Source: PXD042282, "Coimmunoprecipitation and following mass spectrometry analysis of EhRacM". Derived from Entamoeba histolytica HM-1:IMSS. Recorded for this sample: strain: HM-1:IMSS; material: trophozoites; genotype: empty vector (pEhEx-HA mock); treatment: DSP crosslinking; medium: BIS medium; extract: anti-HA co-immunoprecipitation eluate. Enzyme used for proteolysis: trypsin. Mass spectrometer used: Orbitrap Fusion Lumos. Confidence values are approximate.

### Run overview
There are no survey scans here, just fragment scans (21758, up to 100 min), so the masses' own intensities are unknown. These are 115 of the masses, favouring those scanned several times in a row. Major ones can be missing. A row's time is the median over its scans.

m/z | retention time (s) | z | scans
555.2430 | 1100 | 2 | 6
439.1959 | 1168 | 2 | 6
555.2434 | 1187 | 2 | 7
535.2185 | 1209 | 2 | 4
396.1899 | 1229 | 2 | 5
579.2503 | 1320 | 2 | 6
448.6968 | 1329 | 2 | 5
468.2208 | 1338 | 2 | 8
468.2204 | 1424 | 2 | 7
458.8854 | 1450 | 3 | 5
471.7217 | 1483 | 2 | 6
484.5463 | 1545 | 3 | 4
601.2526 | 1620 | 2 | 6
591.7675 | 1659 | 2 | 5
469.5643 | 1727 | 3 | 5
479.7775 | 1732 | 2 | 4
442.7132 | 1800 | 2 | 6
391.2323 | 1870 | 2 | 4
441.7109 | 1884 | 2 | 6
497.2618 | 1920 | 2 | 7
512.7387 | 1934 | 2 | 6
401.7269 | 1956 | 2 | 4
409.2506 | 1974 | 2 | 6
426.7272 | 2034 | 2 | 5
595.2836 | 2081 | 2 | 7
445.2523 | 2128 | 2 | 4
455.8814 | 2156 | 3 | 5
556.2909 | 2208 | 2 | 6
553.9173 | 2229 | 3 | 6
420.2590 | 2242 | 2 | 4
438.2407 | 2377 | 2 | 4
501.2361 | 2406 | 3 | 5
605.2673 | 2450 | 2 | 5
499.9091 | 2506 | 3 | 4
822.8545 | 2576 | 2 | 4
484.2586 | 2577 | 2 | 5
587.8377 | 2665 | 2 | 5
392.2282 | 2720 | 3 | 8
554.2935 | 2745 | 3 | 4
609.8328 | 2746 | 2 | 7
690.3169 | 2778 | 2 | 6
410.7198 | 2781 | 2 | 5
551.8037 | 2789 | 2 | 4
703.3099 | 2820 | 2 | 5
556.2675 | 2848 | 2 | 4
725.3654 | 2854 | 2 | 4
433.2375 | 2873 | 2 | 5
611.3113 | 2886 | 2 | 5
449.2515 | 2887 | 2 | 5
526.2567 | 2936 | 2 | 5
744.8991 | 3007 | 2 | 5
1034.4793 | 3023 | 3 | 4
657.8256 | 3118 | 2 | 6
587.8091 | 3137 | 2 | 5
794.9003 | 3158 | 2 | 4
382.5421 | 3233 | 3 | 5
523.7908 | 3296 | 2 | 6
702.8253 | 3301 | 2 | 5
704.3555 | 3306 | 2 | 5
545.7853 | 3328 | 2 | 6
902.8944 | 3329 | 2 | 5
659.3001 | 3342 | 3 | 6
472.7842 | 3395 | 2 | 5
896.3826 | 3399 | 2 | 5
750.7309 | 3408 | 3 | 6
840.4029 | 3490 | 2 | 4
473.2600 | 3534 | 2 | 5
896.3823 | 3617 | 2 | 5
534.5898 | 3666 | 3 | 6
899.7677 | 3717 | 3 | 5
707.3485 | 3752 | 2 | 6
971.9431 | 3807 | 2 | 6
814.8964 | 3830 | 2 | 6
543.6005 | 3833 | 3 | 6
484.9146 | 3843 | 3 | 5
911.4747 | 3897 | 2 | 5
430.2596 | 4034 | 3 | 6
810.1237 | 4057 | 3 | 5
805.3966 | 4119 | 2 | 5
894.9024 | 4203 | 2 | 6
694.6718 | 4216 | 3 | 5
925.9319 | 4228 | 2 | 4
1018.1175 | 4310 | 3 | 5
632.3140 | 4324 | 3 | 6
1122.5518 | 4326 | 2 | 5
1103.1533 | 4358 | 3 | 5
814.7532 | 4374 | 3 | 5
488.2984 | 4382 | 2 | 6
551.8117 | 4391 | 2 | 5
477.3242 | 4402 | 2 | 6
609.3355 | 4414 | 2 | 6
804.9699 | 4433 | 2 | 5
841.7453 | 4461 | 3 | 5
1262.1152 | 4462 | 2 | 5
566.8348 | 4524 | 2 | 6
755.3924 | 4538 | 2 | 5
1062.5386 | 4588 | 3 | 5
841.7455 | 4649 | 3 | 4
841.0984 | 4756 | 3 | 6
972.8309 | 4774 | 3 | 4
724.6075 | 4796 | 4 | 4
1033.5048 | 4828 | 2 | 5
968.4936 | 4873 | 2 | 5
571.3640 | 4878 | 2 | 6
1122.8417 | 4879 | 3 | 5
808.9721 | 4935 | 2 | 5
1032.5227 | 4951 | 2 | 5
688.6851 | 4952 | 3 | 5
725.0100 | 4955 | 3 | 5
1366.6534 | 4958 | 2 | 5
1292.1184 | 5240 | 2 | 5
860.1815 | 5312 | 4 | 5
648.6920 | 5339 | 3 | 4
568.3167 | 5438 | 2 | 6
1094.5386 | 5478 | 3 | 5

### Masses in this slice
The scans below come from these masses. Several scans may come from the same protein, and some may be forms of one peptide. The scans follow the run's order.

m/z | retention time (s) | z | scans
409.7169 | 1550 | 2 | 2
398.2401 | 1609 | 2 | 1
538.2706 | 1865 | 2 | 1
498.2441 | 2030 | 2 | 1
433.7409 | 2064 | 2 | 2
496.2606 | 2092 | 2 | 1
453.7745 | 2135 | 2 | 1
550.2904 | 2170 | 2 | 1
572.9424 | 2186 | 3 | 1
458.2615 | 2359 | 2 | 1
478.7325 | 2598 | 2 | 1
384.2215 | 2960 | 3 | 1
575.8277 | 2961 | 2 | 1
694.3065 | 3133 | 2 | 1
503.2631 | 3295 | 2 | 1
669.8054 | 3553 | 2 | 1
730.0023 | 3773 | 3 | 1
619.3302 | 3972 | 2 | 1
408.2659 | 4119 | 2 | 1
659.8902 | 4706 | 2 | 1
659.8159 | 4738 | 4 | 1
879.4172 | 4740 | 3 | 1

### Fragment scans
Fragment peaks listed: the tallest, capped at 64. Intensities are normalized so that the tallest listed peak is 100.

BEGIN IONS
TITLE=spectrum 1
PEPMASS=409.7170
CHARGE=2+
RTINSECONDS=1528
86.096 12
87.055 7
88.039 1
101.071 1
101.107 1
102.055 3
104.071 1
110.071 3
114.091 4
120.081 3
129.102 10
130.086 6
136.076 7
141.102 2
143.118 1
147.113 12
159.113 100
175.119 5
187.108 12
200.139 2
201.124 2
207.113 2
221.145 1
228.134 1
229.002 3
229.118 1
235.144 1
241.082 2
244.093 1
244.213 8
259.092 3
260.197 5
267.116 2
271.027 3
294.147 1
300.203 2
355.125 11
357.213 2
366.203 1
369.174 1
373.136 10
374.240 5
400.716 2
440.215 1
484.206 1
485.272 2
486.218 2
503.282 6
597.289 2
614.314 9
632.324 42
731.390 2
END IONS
Possible identities:
  SVEENLK (0.99)
Protein: glutamine--tRNA ligase (EHI_062700, C4M1P6)
Identified fragments: [(147.113, "y1"), (260.197, "y2"), (374.240, "y3"), (503.282, "y4"), (632.324, "y5"), (731.390, "y6"), (366.203, "y6 2+"), (187.108, "b2"), (129.102, "y1-H2O"), (130.086, "y1-NH3"), (357.213, "y3-NH3"), (485.272, "y4-H2O"), (614.314, "y5-H2O"), (159.113, "a2"), (200.139, "internal NL-CO"), (201.124, "internal VE-CO"), (228.134, "internal NL"), (229.118, "internal VE"), (241.082, "internal EE-H2O"), (244.093, "internal EN"), (259.092, "internal EE"), (355.125, "internal EEN-H2O"), (373.136, "internal EEN"), (486.218, "internal EENL"), (86.096, "L/I immonium"), (87.055, "N immonium"), (101.107, "K immonium"), (102.055, "E immonium")]

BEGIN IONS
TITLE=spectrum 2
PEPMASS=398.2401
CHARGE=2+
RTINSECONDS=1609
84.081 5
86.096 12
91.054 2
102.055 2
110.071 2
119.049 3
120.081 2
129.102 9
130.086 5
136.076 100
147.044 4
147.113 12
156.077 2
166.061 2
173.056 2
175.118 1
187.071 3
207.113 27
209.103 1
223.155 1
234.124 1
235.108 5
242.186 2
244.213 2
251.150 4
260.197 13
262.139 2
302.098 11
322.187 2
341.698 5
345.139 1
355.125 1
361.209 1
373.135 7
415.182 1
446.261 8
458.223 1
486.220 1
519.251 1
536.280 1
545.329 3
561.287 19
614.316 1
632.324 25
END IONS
Possible identities:
  LHALVDK (0.99)
Protein: glutamine--tRNA ligase (EHI_062700, C4M1P6)
Identified fragments: [(147.113, "y1"), (262.139, "y2"), (361.209, "y3"), (545.329, "y5"), (341.698, "y6 2+"), (251.150, "b2"), (322.187, "b3"), (129.102, "y1-H2O"), (130.086, "y1-NH3"), (223.155, "a2"), (84.081, "K-NH3 immonium"), (86.096, "L/I immonium"), (110.071, "H immonium")]

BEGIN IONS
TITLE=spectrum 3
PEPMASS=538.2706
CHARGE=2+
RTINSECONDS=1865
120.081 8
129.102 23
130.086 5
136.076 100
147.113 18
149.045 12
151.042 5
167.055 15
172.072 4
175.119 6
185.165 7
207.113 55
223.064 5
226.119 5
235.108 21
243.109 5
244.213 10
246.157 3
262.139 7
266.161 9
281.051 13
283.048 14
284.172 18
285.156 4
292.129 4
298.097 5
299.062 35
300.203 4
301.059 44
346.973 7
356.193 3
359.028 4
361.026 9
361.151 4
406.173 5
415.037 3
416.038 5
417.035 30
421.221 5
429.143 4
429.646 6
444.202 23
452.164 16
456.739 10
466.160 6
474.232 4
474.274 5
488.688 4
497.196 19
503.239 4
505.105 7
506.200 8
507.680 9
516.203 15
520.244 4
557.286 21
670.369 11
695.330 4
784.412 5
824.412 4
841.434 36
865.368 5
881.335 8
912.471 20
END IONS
Possible identities:
  YAGNIIC[Carbamidomethyl]HK (0.99)
Protein: glutamine--tRNA ligase (EHI_062700, C4M1P6)
Identified fragments: [(147.113, "y1"), (284.172, "y2"), (444.202, "y3"), (557.286, "y4"), (670.369, "y5"), (784.412, "y6"), (841.434, "y7"), (421.221, "y7 2+"), (912.471, "y8"), (456.739, "y8 2+"), (235.108, "b2"), (292.129, "b3"), (406.173, "b4"), (129.102, "y1-H2O"), (130.086, "y1-NH3"), (266.161, "y2-H2O"), (824.412, "y7-NH3"), (207.113, "a2"), (172.072, "internal GN"), (243.109, "internal AGN"), (285.156, "internal GNI"), (298.097, "internal C[Carbamidomethyl]H"), (356.193, "internal AGNI"), (136.076, "Y immonium")]

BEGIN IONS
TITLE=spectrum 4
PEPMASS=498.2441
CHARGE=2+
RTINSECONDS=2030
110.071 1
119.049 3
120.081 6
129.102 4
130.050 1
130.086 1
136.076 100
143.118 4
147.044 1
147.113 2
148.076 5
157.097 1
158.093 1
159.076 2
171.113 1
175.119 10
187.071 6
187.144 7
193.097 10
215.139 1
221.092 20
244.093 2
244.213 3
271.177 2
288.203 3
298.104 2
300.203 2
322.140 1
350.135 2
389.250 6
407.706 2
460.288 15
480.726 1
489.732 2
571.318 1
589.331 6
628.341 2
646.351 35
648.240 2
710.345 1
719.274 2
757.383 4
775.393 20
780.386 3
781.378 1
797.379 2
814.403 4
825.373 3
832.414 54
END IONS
Possible identities:
  YGEGEATLR (0.99)
Protein: glutamine--tRNA ligase (EHI_062700, C4M1P6)
Identified fragments: [(175.119, "y1"), (288.203, "y2"), (389.250, "y3"), (460.288, "y4"), (589.331, "y5"), (646.351, "y6"), (775.393, "y7"), (832.414, "y8"), (221.092, "b2"), (350.135, "b3"), (158.093, "y1-NH3"), (271.177, "y2-NH3"), (571.318, "y5-H2O"), (628.341, "y6-H2O"), (757.383, "y7-H2O"), (814.403, "y8-H2O"), (407.706, "y8-H2O 2+"), (193.097, "a2"), (322.140, "a3"), (489.732, "prec-NH3 2+"), (159.076, "internal GE-CO"), (187.071, "internal GE"), (187.144, "internal TL-CO"), (215.139, "internal TL"), (244.093, "internal GEG"), (136.076, "Y immonium")]

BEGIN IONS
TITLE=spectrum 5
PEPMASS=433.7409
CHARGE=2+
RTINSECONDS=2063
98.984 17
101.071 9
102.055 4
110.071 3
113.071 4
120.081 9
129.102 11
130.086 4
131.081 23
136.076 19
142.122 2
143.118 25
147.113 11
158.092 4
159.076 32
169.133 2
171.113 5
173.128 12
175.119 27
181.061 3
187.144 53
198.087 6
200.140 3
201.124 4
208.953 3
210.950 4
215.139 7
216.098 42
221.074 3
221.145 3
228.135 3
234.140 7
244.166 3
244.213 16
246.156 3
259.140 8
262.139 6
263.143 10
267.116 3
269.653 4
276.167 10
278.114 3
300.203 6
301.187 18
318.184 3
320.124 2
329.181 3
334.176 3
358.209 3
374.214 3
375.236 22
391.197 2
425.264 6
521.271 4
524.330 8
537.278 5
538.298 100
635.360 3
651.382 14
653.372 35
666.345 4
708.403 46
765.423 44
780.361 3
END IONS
Possible identities:
  TGGIYVTR (0.99)
Protein: glutamine--tRNA ligase (EHI_062700, C4M1P6)
Identified fragments: [(175.119, "y1"), (276.167, "y2"), (375.236, "y3"), (538.298, "y4"), (269.653, "y4 2+"), (651.382, "y5"), (708.403, "y6"), (765.423, "y7"), (159.076, "b2"), (216.098, "b3"), (329.181, "b4"), (158.092, "y1-NH3"), (259.140, "y2-NH3"), (358.209, "y3-NH3"), (521.271, "y4-NH3"), (374.214, "y7-H2O 2+"), (198.087, "b3-H2O"), (131.081, "a2"), (301.187, "a4"), (143.118, "internal GI-CO"), (171.113, "internal GI"), (173.128, "internal VT-CO"), (201.124, "internal VT"), (228.135, "internal GGI"), (334.176, "internal GIY"), (391.197, "internal GGIY"), (136.076, "Y immonium")]

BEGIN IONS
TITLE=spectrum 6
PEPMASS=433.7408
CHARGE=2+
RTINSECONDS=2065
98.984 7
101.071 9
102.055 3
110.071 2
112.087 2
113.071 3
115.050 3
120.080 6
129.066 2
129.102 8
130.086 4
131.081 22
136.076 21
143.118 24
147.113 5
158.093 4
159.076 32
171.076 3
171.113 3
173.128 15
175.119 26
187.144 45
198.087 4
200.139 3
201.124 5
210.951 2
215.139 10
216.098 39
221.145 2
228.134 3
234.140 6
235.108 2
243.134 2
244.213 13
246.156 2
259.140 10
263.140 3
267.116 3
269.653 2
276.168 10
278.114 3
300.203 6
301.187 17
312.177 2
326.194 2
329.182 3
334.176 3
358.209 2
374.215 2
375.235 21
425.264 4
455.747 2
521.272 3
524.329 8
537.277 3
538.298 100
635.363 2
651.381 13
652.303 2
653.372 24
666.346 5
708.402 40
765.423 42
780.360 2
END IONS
Same precursor as scan 5 and at about the same time. Shared peaks include scan 5's y1, y2, y3, y4, y4 2+, y5, y6 and y7.
Possible identities:
  TGGIYVTR (0.99)
Protein: glutamine--tRNA ligase (EHI_062700, C4M1P6)
Identified fragments: [(175.119, "y1"), (276.168, "y2"), (375.235, "y3"), (538.298, "y4"), (269.653, "y4 2+"), (651.381, "y5"), (326.194, "y5 2+"), (708.402, "y6"), (765.423, "y7"), (159.076, "b2"), (216.098, "b3"), (329.182, "b4"), (158.093, "y1-NH3"), (259.140, "y2-NH3"), (358.209, "y3-NH3"), (521.272, "y4-NH3"), (374.215, "y7-H2O 2+"), (198.087, "b3-H2O"), (131.081, "a2"), (301.187, "a4"), (115.050, "internal GG"), (143.118, "internal GI-CO"), (171.113, "internal GI"), (173.128, "internal VT-CO"), (201.124, "internal VT"), (228.134, "internal GGI"), (263.140, "internal YV"), (334.176, "internal GIY"), (112.087, "R-NH3 immonium"), (136.076, "Y immonium")]

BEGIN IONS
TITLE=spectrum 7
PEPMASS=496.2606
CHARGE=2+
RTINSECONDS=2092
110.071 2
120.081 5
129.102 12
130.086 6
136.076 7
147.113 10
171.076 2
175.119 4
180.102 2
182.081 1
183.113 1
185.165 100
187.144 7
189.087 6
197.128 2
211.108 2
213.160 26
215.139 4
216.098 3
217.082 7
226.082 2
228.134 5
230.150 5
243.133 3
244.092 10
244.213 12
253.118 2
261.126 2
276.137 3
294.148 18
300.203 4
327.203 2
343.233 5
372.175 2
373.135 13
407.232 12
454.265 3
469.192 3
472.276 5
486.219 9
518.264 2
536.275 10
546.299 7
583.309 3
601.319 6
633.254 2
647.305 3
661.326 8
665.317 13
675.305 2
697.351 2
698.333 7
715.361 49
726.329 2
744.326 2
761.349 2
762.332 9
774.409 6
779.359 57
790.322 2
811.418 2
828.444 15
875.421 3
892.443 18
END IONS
Possible identities:
  VLNEELM[Oxidation]K (0.99)
Protein: glutamine--tRNA ligase (EHI_062700, C4M1P6)
Identified fragments: [(147.113, "y1"), (294.148, "y2"), (407.232, "y3"), (536.275, "y4"), (665.317, "y5"), (779.359, "y6"), (892.443, "y7"), (213.160, "b2"), (327.203, "b3"), (129.102, "y1-H2O"), (130.086, "y1-NH3"), (230.150, "y2-CH4SO"), (276.137, "y2-H2O"), (343.233, "y3-CH4SO"), (472.276, "y4-CH4SO"), (518.264, "y4-H2O"), (601.319, "y5-CH4SO"), (647.305, "y5-H2O"), (715.361, "y6-CH4SO"), (761.349, "y6-H2O"), (762.332, "y6-NH3"), (828.444, "y7-CH4SO"), (875.421, "y7-NH3"), (185.165, "a2"), (215.139, "internal EL-CO"), (216.098, "internal NE-CO"), (226.082, "internal NE-H2O"), (228.134, "internal LN"), (243.133, "internal EL"), (244.092, "internal NE"), (261.126, "internal LM[Oxidation]"), (372.175, "internal EEL"), (373.135, "internal NEE"), (486.219, "internal LNEE")]

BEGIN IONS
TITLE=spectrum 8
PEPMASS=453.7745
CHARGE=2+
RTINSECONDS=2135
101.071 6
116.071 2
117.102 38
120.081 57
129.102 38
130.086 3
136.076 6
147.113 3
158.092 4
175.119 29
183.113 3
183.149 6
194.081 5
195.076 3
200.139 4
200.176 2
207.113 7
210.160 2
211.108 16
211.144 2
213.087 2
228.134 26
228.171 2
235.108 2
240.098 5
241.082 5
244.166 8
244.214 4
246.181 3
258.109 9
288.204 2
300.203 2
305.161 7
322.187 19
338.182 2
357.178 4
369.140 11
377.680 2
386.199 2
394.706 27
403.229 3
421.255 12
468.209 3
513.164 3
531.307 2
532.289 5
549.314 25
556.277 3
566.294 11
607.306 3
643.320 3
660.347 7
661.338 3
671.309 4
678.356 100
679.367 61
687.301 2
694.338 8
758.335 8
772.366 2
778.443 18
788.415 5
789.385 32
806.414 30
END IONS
Possible identities:
  KVLYIDR (0.99)
Protein: glutamine--tRNA ligase (EHI_062700, C4M1P6)
Identified fragments: [(175.119, "y1"), (403.229, "y3"), (566.294, "y4"), (679.367, "y5"), (778.443, "y6"), (228.171, "b2"), (158.092, "y1-NH3"), (386.199, "y3-NH3"), (210.160, "b2-H2O"), (211.144, "b2-NH3"), (300.203, "b5-H2O 2+"), (200.176, "a2"), (136.076, "Y immonium")]
Looks chimeric with: VQEQVFR (2+), giving b2 228.134, y2 322.187, b3 357.178, y3 421.255, y4 549.314, y5 678.356, y6 806.414

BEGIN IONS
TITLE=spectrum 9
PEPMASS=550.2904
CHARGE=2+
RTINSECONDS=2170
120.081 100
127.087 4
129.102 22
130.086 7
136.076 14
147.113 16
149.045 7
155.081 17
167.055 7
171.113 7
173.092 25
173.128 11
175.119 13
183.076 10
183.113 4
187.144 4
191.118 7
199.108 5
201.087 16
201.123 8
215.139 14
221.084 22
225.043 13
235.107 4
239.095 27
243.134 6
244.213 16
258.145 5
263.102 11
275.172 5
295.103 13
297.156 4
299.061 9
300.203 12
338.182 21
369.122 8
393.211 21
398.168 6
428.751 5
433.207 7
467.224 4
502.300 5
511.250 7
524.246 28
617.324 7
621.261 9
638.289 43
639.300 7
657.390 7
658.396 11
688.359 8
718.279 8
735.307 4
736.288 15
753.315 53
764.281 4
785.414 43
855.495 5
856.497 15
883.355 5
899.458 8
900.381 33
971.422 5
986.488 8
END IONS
Possible identities:
  LSNPADNIQK (0.99)
Protein: glutamine--tRNA ligase (EHI_062700, C4M1P6)
Identified fragments: [(147.113, "y1"), (275.172, "y2"), (502.300, "y4"), (617.324, "y5"), (688.359, "y6"), (785.414, "y7"), (393.211, "y7 2+"), (899.458, "y8"), (986.488, "y9"), (201.123, "b2"), (129.102, "y1-H2O"), (130.086, "y1-NH3"), (258.145, "y2-NH3"), (183.113, "b2-H2O"), (297.156, "b3-H2O"), (173.128, "a2")]
Looks chimeric with: EAFDNGEYR (2+), giving y1 175.119, b2 201.087, y2 338.182, y3 467.224, y4 524.246, y5 638.289, y6 753.315, y7 900.381, y8 971.422

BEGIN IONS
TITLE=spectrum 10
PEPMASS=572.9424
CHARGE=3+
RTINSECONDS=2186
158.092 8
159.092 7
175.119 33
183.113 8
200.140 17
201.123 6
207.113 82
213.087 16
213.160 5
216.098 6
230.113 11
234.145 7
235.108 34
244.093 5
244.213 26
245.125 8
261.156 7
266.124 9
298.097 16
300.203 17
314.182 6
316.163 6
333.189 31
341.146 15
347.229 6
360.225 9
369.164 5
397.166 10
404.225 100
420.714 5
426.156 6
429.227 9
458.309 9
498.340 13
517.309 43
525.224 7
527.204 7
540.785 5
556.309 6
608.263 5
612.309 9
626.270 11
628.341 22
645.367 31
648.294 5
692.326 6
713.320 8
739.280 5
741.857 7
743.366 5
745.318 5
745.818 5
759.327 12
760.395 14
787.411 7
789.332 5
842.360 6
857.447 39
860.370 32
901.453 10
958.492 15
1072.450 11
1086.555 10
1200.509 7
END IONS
Possible identities:
  AYVC[Carbamidomethyl]HQTPDQIAASR (0.99)
Protein: glutamine--tRNA ligase (EHI_062700, C4M1P6)
Identified fragments: [(175.119, "y1"), (333.189, "y3"), (404.225, "y4"), (517.309, "y5"), (645.367, "y6"), (760.395, "y7"), (857.447, "y8"), (429.227, "y8 2+"), (958.492, "y9"), (1086.555, "y10"), (612.309, "y11 2+"), (692.326, "y12 2+"), (741.857, "y13 2+"), (235.108, "b2"), (759.327, "b6"), (860.370, "b7"), (1072.450, "b9"), (1200.509, "b10"), (158.092, "y1-NH3"), (245.125, "y2-NH3"), (628.341, "y6-NH3"), (314.182, "y6-H2O 2+"), (743.366, "y7-NH3"), (420.714, "y8-NH3 2+"), (316.163, "b3-H2O"), (842.360, "b7-H2O"), (648.294, "b11-H2O 2+"), (207.113, "a2"), (213.087, "internal PD"), (216.098, "internal DQ-CO"), (230.113, "internal QT"), (244.093, "internal DQ"), (266.124, "internal HQ"), (298.097, "internal C[Carbamidomethyl]H"), (341.146, "internal PDQ"), (397.166, "internal VC[Carbamidomethyl]H"), (426.156, "internal C[Carbamidomethyl]HQ"), (525.224, "internal VC[Carbamidomethyl]HQ"), (527.204, "internal C[Carbamidomethyl]HQT")]

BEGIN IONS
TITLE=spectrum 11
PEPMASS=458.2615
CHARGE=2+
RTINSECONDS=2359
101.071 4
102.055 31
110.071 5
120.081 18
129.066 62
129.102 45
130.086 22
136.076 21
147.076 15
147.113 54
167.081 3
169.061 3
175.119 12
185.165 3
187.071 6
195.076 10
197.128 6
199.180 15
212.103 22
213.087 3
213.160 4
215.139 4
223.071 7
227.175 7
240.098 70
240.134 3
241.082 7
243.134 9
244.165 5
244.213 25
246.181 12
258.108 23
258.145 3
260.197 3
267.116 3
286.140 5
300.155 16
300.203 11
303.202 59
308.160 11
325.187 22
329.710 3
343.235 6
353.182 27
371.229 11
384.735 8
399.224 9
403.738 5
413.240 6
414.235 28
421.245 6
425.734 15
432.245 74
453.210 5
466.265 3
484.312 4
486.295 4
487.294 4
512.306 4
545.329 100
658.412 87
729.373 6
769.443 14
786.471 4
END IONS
Possible identities:
  EQIIEGVK (0.99)
Protein: glutamine--tRNA ligase (EHI_062700, C4M1P6)
Identified fragments: [(147.113, "y1"), (246.181, "y2"), (303.202, "y3"), (432.245, "y4"), (545.329, "y5"), (658.412, "y6"), (329.710, "y6 2+"), (786.471, "y7"), (258.108, "b2"), (129.102, "y1-H2O"), (130.086, "y1-NH3"), (414.235, "y4-H2O"), (769.443, "y7-NH3"), (384.735, "y7-H2O 2+"), (240.098, "b2-H2O"), (241.082, "b2-NH3"), (353.182, "b3-H2O"), (466.265, "b4-H2O"), (102.055, "a1"), (169.061, "internal EG-H2O"), (187.071, "internal EG"), (199.180, "internal II-CO"), (215.139, "internal IE-CO"), (227.175, "internal II"), (243.134, "internal IE"), (286.140, "internal EGV"), (300.155, "internal IEG"), (399.224, "internal IEGV"), (413.240, "internal IIEG"), (101.071, "Q immonium")]

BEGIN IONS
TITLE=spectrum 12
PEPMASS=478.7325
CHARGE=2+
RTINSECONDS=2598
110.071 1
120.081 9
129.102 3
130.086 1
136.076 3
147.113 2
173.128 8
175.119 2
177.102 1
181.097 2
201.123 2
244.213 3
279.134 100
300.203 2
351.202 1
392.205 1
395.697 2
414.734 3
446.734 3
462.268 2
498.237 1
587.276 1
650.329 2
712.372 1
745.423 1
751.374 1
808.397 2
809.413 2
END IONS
Possible identities:
  M[Oxidation]PTIM[Oxidation]GFK (0.90)
Protein: glutamine--tRNA ligase (EHI_062700, C4M1P6)
Identified fragments: [(147.113, "y1"), (351.202, "y3"), (498.237, "y4"), (712.372, "y6"), (129.102, "y1-H2O"), (130.086, "y1-NH3"), (745.423, "y7-CH4SO"), (181.097, "b2-CH4SO"), (446.734, "prec-CH4SO 2+"), (120.081, "F immonium")]

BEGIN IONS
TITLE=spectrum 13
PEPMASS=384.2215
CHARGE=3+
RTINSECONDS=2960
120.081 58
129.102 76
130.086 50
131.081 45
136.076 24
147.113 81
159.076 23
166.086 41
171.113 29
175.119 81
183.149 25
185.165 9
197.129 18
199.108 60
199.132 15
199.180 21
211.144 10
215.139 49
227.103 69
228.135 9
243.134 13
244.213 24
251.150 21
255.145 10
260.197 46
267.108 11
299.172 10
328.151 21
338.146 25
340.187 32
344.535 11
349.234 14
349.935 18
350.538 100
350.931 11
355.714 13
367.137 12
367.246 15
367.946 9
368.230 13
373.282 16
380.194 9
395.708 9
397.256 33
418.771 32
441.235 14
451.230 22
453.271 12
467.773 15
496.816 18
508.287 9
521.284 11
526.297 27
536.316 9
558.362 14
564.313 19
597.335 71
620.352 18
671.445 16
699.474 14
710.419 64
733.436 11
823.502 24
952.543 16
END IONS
Possible identities:
  TPEILAEHLK (0.99)
Protein: glutamine--tRNA ligase (EHI_062700, C4M1P6)
Identified fragments: [(147.113, "y1"), (260.197, "y2"), (397.256, "y3"), (199.132, "y3 2+"), (526.297, "y4"), (597.335, "y5"), (299.172, "y5 2+"), (710.419, "y6"), (355.714, "y6 2+"), (823.502, "y7"), (952.543, "y8"), (350.538, "y9 3+"), (199.108, "b2"), (328.151, "b3"), (441.235, "b4"), (129.102, "y1-H2O"), (130.086, "y1-NH3"), (508.287, "y4-H2O"), (467.773, "y8-H2O 2+"), (171.113, "a2"), (338.146, "internal AEH"), (340.187, "internal PEI"), (380.194, "internal EHL"), (451.230, "internal LAEH"), (453.271, "internal PEIL")]

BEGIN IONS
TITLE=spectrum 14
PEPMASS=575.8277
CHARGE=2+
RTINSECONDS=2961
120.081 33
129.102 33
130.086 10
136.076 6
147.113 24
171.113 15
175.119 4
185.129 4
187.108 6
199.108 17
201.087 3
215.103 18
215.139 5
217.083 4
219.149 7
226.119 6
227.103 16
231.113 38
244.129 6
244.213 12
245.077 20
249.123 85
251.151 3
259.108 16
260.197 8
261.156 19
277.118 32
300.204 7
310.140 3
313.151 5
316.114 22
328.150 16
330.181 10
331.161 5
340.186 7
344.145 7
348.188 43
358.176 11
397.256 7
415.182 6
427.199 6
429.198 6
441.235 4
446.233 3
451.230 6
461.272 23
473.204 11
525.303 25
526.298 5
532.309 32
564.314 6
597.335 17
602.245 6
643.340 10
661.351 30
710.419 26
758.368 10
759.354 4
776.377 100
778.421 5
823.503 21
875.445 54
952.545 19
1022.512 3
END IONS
The same neutral mass as scan 13, in a different charge state and at about the same time. Recurring here: that scan's y1, y2, y3, y4, y5, y6, y7 and y8.
Possible identities:
  TPEILAEHLK (0.99)
Protein: glutamine--tRNA ligase (EHI_062700, C4M1P6)
Identified fragments: [(147.113, "y1"), (260.197, "y2"), (397.256, "y3"), (526.298, "y4"), (597.335, "y5"), (710.419, "y6"), (823.503, "y7"), (952.545, "y8"), (525.303, "y9 2+"), (199.108, "b2"), (328.150, "b3"), (441.235, "b4"), (446.233, "b8 2+"), (129.102, "y1-H2O"), (130.086, "y1-NH3"), (310.140, "b3-H2O"), (171.113, "a2"), (340.186, "internal PEI"), (451.230, "internal LAEH")]
Looks chimeric with: EFVDEALSNK (2+), giving y2 261.156, b2 277.118, y3 348.188, y4 461.272, y5 532.309, y6 661.351, y7 776.377, y8 875.445, y9 1022.512

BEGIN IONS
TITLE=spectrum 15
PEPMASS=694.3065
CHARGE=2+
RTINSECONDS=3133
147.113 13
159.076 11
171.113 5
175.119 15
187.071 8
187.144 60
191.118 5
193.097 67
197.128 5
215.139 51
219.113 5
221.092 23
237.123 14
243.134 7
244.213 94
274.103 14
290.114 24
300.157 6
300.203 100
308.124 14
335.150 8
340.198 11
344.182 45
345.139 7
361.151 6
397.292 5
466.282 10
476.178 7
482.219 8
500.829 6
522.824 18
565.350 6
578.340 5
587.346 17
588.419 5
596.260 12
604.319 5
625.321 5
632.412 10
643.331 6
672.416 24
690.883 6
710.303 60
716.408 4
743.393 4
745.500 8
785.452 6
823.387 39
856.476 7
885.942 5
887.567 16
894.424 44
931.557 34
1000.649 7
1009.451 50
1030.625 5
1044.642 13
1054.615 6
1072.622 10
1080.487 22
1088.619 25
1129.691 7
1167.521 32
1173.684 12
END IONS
Possible identities:
  GYSADAINNFC[Carbamidomethyl]R (0.99)
Protein: glutamine--tRNA ligase (EHI_062700, C4M1P6)
Identified fragments: [(175.119, "y1"), (335.150, "y2"), (482.219, "y3"), (596.260, "y4"), (710.303, "y5"), (823.387, "y6"), (894.424, "y7"), (1009.451, "y8"), (1080.487, "y9"), (1167.521, "y10"), (221.092, "b2"), (308.124, "b3"), (290.114, "b3-H2O"), (361.151, "b4-H2O"), (476.178, "b5-H2O"), (193.097, "a2"), (274.103, "internal SAD"), (300.157, "internal DAI"), (345.139, "internal SADA")]

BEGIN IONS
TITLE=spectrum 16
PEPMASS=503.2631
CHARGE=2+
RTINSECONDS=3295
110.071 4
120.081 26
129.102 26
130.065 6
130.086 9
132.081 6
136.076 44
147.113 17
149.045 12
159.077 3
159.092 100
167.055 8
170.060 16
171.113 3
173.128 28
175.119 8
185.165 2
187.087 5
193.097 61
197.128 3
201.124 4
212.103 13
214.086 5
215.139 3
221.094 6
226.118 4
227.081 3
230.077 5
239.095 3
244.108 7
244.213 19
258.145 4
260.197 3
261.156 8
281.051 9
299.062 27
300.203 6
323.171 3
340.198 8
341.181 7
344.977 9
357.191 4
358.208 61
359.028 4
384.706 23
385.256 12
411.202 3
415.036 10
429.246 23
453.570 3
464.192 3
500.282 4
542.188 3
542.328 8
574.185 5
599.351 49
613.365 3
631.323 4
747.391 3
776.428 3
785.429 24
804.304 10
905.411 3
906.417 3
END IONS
Possible identities:
  GYWGLAPNK (0.99)
Protein: glutamine--tRNA ligase (EHI_062700, C4M1P6)
Identified fragments: [(147.113, "y1"), (261.156, "y2"), (358.208, "y3"), (429.246, "y4"), (542.328, "y5"), (599.351, "y6"), (785.429, "y7"), (221.094, "b2"), (464.192, "b4"), (129.102, "y1-H2O"), (130.086, "y1-NH3"), (340.198, "y3-H2O"), (341.181, "y3-NH3"), (384.706, "y7-NH3 2+"), (193.097, "a2"), (171.113, "internal GL"), (212.103, "internal PN"), (244.108, "internal WG"), (357.191, "internal WGL"), (136.076, "Y immonium"), (159.092, "W immonium")]

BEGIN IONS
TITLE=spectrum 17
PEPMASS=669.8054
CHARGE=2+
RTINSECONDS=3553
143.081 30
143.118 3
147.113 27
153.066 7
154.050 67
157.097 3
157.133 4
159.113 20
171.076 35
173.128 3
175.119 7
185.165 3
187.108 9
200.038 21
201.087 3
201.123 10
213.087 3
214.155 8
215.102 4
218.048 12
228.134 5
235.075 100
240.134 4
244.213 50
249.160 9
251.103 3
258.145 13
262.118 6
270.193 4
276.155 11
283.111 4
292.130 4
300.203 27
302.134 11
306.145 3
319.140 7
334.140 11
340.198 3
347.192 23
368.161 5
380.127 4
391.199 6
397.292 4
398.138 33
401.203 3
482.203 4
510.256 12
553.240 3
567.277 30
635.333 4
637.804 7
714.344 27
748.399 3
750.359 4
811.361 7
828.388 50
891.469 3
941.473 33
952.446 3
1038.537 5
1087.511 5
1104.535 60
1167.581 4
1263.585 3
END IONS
Possible identities:
  SM[Oxidation]YLNFGYAEK (0.99)
Protein: glutamine--tRNA ligase (EHI_062700, C4M1P6)
Identified fragments: [(147.113, "y1"), (276.155, "y2"), (347.192, "y3"), (510.256, "y4"), (567.277, "y5"), (714.344, "y6"), (828.388, "y7"), (941.473, "y8"), (1104.535, "y9"), (235.075, "b2"), (398.138, "b3"), (258.145, "y2-H2O"), (811.361, "y7-NH3"), (1087.511, "y9-NH3"), (171.076, "b2-CH4SO"), (334.140, "b3-CH4SO"), (380.127, "b3-H2O"), (637.804, "prec-CH4SO 2+"), (201.087, "internal AE"), (228.134, "internal LN"), (262.118, "internal NF"), (292.130, "internal GYA"), (319.140, "internal NFG"), (368.161, "internal FGY"), (391.199, "internal YLN"), (482.203, "internal NFGY")]

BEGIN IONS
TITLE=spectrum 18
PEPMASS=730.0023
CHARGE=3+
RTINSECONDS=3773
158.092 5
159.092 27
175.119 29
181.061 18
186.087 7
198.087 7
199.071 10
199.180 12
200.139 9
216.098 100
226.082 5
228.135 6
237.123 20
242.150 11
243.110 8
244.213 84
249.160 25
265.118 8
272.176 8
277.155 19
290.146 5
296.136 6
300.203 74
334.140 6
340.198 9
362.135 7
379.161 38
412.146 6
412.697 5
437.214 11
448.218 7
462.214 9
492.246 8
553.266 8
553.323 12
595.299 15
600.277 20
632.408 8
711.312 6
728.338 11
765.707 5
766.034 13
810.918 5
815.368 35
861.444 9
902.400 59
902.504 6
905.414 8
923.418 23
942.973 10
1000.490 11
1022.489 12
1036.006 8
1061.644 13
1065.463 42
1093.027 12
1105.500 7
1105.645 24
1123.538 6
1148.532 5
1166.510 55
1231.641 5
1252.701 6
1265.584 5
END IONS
Possible identities:
  WLGHTPC[Carbamidomethyl]AVTYSSQYFDR (0.99)
Protein: glutamine--tRNA ligase (EHI_062700, C4M1P6)
Identified fragments: [(175.119, "y1"), (290.146, "y2"), (437.214, "y3"), (600.277, "y4"), (728.338, "y5"), (815.368, "y6"), (902.400, "y7"), (1065.463, "y8"), (1166.510, "y9"), (1265.584, "y10"), (595.299, "b5"), (923.418, "b8"), (462.214, "b8 2+"), (1022.489, "b9"), (1123.538, "b10"), (158.092, "y1-NH3"), (711.312, "y5-NH3"), (905.414, "b8-H2O"), (553.266, "b10-H2O 2+"), (272.176, "a2"), (296.136, "internal GHT"), (379.161, "internal SQY"), (159.092, "W immonium")]

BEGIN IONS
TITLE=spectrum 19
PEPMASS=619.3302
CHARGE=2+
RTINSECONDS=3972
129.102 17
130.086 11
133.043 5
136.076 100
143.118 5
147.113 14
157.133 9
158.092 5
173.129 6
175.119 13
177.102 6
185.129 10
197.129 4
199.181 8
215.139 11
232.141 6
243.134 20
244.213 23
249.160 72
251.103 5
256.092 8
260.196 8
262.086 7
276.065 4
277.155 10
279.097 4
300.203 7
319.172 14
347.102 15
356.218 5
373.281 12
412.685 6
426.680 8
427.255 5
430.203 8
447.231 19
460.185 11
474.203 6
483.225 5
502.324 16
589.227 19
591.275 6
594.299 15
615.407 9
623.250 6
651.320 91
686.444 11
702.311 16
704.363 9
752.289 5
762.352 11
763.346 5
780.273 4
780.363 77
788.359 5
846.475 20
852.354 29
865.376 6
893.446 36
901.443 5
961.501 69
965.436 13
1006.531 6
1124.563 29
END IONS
Possible identities:
  IYDC[Carbamidomethyl]AIELIK (0.99)
Protein: glutamine--tRNA ligase (EHI_062700, C4M1P6)
Identified fragments: [(147.113, "y1"), (260.196, "y2"), (373.281, "y3"), (502.324, "y4"), (615.407, "y5"), (686.444, "y6"), (846.475, "y7"), (961.501, "y8"), (1124.563, "y9"), (277.155, "b2"), (623.250, "b5"), (865.376, "b7"), (129.102, "y1-H2O"), (130.086, "y1-NH3"), (249.160, "a2"), (347.102, "internal DC[Carbamidomethyl]A"), (356.218, "internal IEL"), (427.255, "internal AIEL"), (460.185, "internal DC[Carbamidomethyl]AI"), (474.203, "internal C[Carbamidomethyl]AIE"), (133.043, "C(cam) immonium"), (136.076, "Y immonium")]
Looks chimeric with: NM[Oxidation]KFDEALLEGFQSGR (3+), giving y1 175.119, y2 232.141, b2 262.086, y3 319.172, y4 447.231, y5 594.299, y6 651.320, y7 780.363, b7 852.354, y8 893.446, b8 965.436, y9 1006.531

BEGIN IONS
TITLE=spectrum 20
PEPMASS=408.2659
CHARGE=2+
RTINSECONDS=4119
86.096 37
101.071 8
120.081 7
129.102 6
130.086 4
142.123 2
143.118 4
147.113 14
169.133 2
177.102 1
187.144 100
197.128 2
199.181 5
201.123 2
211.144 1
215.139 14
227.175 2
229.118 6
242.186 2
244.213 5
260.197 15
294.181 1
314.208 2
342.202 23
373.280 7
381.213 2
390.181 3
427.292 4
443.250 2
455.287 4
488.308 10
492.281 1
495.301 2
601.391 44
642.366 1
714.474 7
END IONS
Possible identities:
  TLLDIIK (0.98)
Protein: glutamine--tRNA ligase (EHI_062700, C4M1P6)
Identified fragments: [(147.113, "y1"), (260.197, "y2"), (373.280, "y3"), (488.308, "y4"), (601.391, "y5"), (714.474, "y6"), (215.139, "b2"), (443.250, "b4"), (129.102, "y1-H2O"), (130.086, "y1-NH3"), (242.186, "y2-H2O"), (197.128, "b2-H2O"), (187.144, "a2"), (199.181, "internal LL-CO"), (201.123, "internal LD-CO"), (227.175, "internal LL"), (229.118, "internal LD"), (342.202, "internal LLD"), (455.287, "internal LLDI"), (86.096, "L/I immonium")]

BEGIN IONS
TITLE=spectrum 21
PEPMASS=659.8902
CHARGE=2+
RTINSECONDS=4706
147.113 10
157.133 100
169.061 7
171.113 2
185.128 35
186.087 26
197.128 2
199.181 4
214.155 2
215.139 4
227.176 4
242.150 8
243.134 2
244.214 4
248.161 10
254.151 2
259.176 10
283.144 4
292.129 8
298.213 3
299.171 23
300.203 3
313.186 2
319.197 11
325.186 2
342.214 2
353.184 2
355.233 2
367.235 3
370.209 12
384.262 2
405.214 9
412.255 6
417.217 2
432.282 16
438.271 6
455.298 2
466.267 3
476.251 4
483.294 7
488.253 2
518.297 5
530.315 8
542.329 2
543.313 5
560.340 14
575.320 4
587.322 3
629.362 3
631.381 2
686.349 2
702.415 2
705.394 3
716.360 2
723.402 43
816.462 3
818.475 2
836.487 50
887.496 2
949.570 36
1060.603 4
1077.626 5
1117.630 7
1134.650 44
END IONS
Possible identities:
  AIGQLLYQLATK (0.99)
Protein: glutamine--tRNA ligase (EHI_062700, C4M1P6)
Identified fragments: [(147.113, "y1"), (248.161, "y2"), (319.197, "y3"), (432.282, "y4"), (560.340, "y5"), (723.402, "y6"), (836.487, "y7"), (949.570, "y8"), (1077.626, "y9"), (1134.650, "y10"), (185.128, "b2"), (242.150, "b3"), (370.209, "b4"), (483.294, "b5"), (887.496, "b8"), (542.329, "y5-H2O"), (543.313, "y5-NH3"), (705.394, "y6-H2O"), (818.475, "y7-H2O"), (1060.603, "y9-NH3"), (530.315, "y9-H2O 2+"), (1117.630, "y10-NH3"), (353.184, "b4-NH3"), (466.267, "b5-NH3"), (157.133, "a2"), (214.155, "a3"), (342.214, "a4"), (455.298, "a5"), (171.113, "internal IG"), (186.087, "internal GQ"), (199.181, "internal LL-CO"), (227.176, "internal LL"), (292.129, "internal YQ"), (299.171, "internal IGQ"), (313.186, "internal QLA"), (355.233, "internal QLL"), (405.214, "internal LYQ"), (412.255, "internal IGQL"), (476.251, "internal YQLA"), (518.297, "internal QLLY")]

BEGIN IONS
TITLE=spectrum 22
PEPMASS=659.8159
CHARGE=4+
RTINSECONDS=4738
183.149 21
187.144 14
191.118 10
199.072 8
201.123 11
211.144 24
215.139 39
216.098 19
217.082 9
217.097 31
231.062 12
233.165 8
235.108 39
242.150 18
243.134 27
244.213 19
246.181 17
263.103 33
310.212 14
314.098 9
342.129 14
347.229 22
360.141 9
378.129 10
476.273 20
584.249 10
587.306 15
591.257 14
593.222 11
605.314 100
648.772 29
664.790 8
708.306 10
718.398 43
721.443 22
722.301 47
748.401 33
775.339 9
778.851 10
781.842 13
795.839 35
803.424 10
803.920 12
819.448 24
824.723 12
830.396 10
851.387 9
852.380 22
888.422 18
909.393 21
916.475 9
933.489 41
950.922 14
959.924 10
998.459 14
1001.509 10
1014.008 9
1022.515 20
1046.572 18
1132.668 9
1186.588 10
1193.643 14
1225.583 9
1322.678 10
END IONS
Possible identities:
  FDDTNPEKETHEFINTIEETVK (0.99)
Protein: glutamine--tRNA ligase (EHI_062700, C4M1P6)
Identified fragments: [(246.181, "y2"), (347.229, "y3"), (476.273, "y4"), (605.314, "y5"), (718.398, "y6"), (819.448, "y7"), (933.489, "y8"), (1046.572, "y9"), (1193.643, "y10"), (1322.678, "y11"), (1022.515, "y17 2+"), (830.396, "y21 3+"), (263.103, "b2"), (378.129, "b3"), (593.222, "b5"), (722.301, "b12 2+"), (795.839, "b13 2+"), (852.380, "b14 2+"), (959.924, "b16 2+"), (587.306, "y5-H2O"), (1014.008, "y17-NH3 2+"), (648.772, "b11-H2O 2+"), (950.922, "b16-H2O 2+"), (235.108, "a2"), (187.144, "internal TI-CO"), (199.072, "internal DT-H2O"), (201.123, "internal TV"), (215.139, "internal TI"), (216.098, "internal TN"), (217.082, "internal DT"), (231.062, "internal DD"), (243.134, "internal IE"), (342.129, "internal EET-H2O"), (360.141, "internal EET")]

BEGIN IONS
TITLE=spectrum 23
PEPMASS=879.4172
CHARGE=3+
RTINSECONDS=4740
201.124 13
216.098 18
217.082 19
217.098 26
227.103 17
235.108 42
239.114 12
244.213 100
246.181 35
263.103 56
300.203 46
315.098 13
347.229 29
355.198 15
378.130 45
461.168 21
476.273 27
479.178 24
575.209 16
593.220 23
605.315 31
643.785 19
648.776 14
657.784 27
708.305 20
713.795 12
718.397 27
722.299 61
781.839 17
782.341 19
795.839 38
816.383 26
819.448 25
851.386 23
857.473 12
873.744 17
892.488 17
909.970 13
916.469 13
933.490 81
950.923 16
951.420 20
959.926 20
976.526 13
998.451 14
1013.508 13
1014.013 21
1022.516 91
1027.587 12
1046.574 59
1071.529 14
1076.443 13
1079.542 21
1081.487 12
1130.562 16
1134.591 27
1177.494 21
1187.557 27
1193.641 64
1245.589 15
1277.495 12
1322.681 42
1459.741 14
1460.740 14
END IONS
Same neutral mass as scan 22, at another charge and at about the same time. The peaks in common include scan 22's y5, y6, y7, y8, y9, y10, y11 and y17 2+.
Possible identities:
  FDDTNPEKETHEFINTIEETVK (0.99)
Protein: glutamine--tRNA ligase (EHI_062700, C4M1P6)
Identified fragments: [(246.181, "y2"), (347.229, "y3"), (476.273, "y4"), (605.315, "y5"), (718.397, "y6"), (819.448, "y7"), (933.490, "y8"), (1046.574, "y9"), (1193.641, "y10"), (1322.681, "y11"), (1459.741, "y12"), (1022.516, "y17 2+"), (1079.542, "y18 2+"), (263.103, "b2"), (378.130, "b3"), (479.178, "b4"), (593.220, "b5"), (1177.494, "b10"), (657.784, "b11 2+"), (722.299, "b12 2+"), (795.839, "b13 2+"), (959.926, "b16 2+"), (916.469, "y8-NH3"), (1013.508, "y17-H2O 2+"), (461.168, "b4-H2O"), (575.209, "b5-H2O"), (648.776, "b11-H2O 2+"), (713.795, "b12-NH3 2+"), (950.923, "b16-H2O 2+"), (951.420, "b16-NH3 2+"), (235.108, "a2"), (873.744, "prec-NH3 3+"), (201.124, "internal TV"), (216.098, "internal TN"), (217.082, "internal DT"), (227.103, "internal PE"), (239.114, "internal TH"), (355.198, "internal PEK"), (1014.013, "y17-H2O 2+ 13C"), (1460.740, "y12 13C")]

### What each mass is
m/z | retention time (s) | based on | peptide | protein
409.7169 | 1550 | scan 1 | SVEENLK | glutamine--tRNA ligase (C4M1P6)
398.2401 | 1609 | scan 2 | LHALVDK | glutamine--tRNA ligase (C4M1P6)
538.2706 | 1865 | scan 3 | YAGNIIC[Carbamidomethyl]HK | glutamine--tRNA ligase (C4M1P6)
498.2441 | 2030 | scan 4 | YGEGEATLR | glutamine--tRNA ligase (C4M1P6)
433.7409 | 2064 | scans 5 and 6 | TGGIYVTR | glutamine--tRNA ligase (C4M1P6)
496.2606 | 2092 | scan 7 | VLNEELM[Oxidation]K | glutamine--tRNA ligase (C4M1P6)
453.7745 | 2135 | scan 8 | KVLYIDR | glutamine--tRNA ligase (C4M1P6)
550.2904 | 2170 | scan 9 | LSNPADNIQK | glutamine--tRNA ligase (C4M1P6)
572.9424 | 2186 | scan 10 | AYVC[Carbamidomethyl]HQTPDQIAASR | glutamine--tRNA ligase (C4M1P6)
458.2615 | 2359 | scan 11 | EQIIEGVK | glutamine--tRNA ligase (C4M1P6)
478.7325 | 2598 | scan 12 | M[Oxidation]PTIM[Oxidation]GFK | glutamine--tRNA ligase (C4M1P6)
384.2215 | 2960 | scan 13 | TPEILAEHLK | glutamine--tRNA ligase (C4M1P6)
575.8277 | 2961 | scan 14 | TPEILAEHLK | glutamine--tRNA ligase (C4M1P6)
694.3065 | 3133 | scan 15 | GYSADAINNFC[Carbamidomethyl]R | glutamine--tRNA ligase (C4M1P6)
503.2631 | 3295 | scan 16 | GYWGLAPNK | glutamine--tRNA ligase (C4M1P6)
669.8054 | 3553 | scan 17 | SM[Oxidation]YLNFGYAEK | glutamine--tRNA ligase (C4M1P6)
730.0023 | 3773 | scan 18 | WLGHTPC[Carbamidomethyl]AVTYSSQYFDR | glutamine--tRNA ligase (C4M1P6)
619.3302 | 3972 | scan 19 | IYDC[Carbamidomethyl]AIELIK | glutamine--tRNA ligase (C4M1P6)
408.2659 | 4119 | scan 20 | TLLDIIK | glutamine--tRNA ligase (C4M1P6)
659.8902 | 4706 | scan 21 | AIGQLLYQLATK | glutamine--tRNA ligase (C4M1P6)
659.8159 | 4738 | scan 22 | FDDTNPEKETHEFINTIEETVK | glutamine--tRNA ligase (C4M1P6)
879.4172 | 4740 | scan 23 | FDDTNPEKETHEFINTIEETVK | glutamine--tRNA ligase (C4M1P6)

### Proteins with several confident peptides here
- Scans 1, 2, 3, 4, 5, 6, 7, 8, 9, 10, 11, 12, 13, 14, 15, 16, 17, 18, 19, 20, 21, 22 and 23: 20 peptides of glutamine--tRNA ligase (EHI_062700, C4M1P6). These scans cover residues 30-36, 47-58, 115-122, 158-165, 211-230, 232-239, 255-265, 274-323, 327-341, 353-359, 369-377, 476-482, 493-500, 503-514, 588-594, 604-612 and 618-626 of its 753 residues.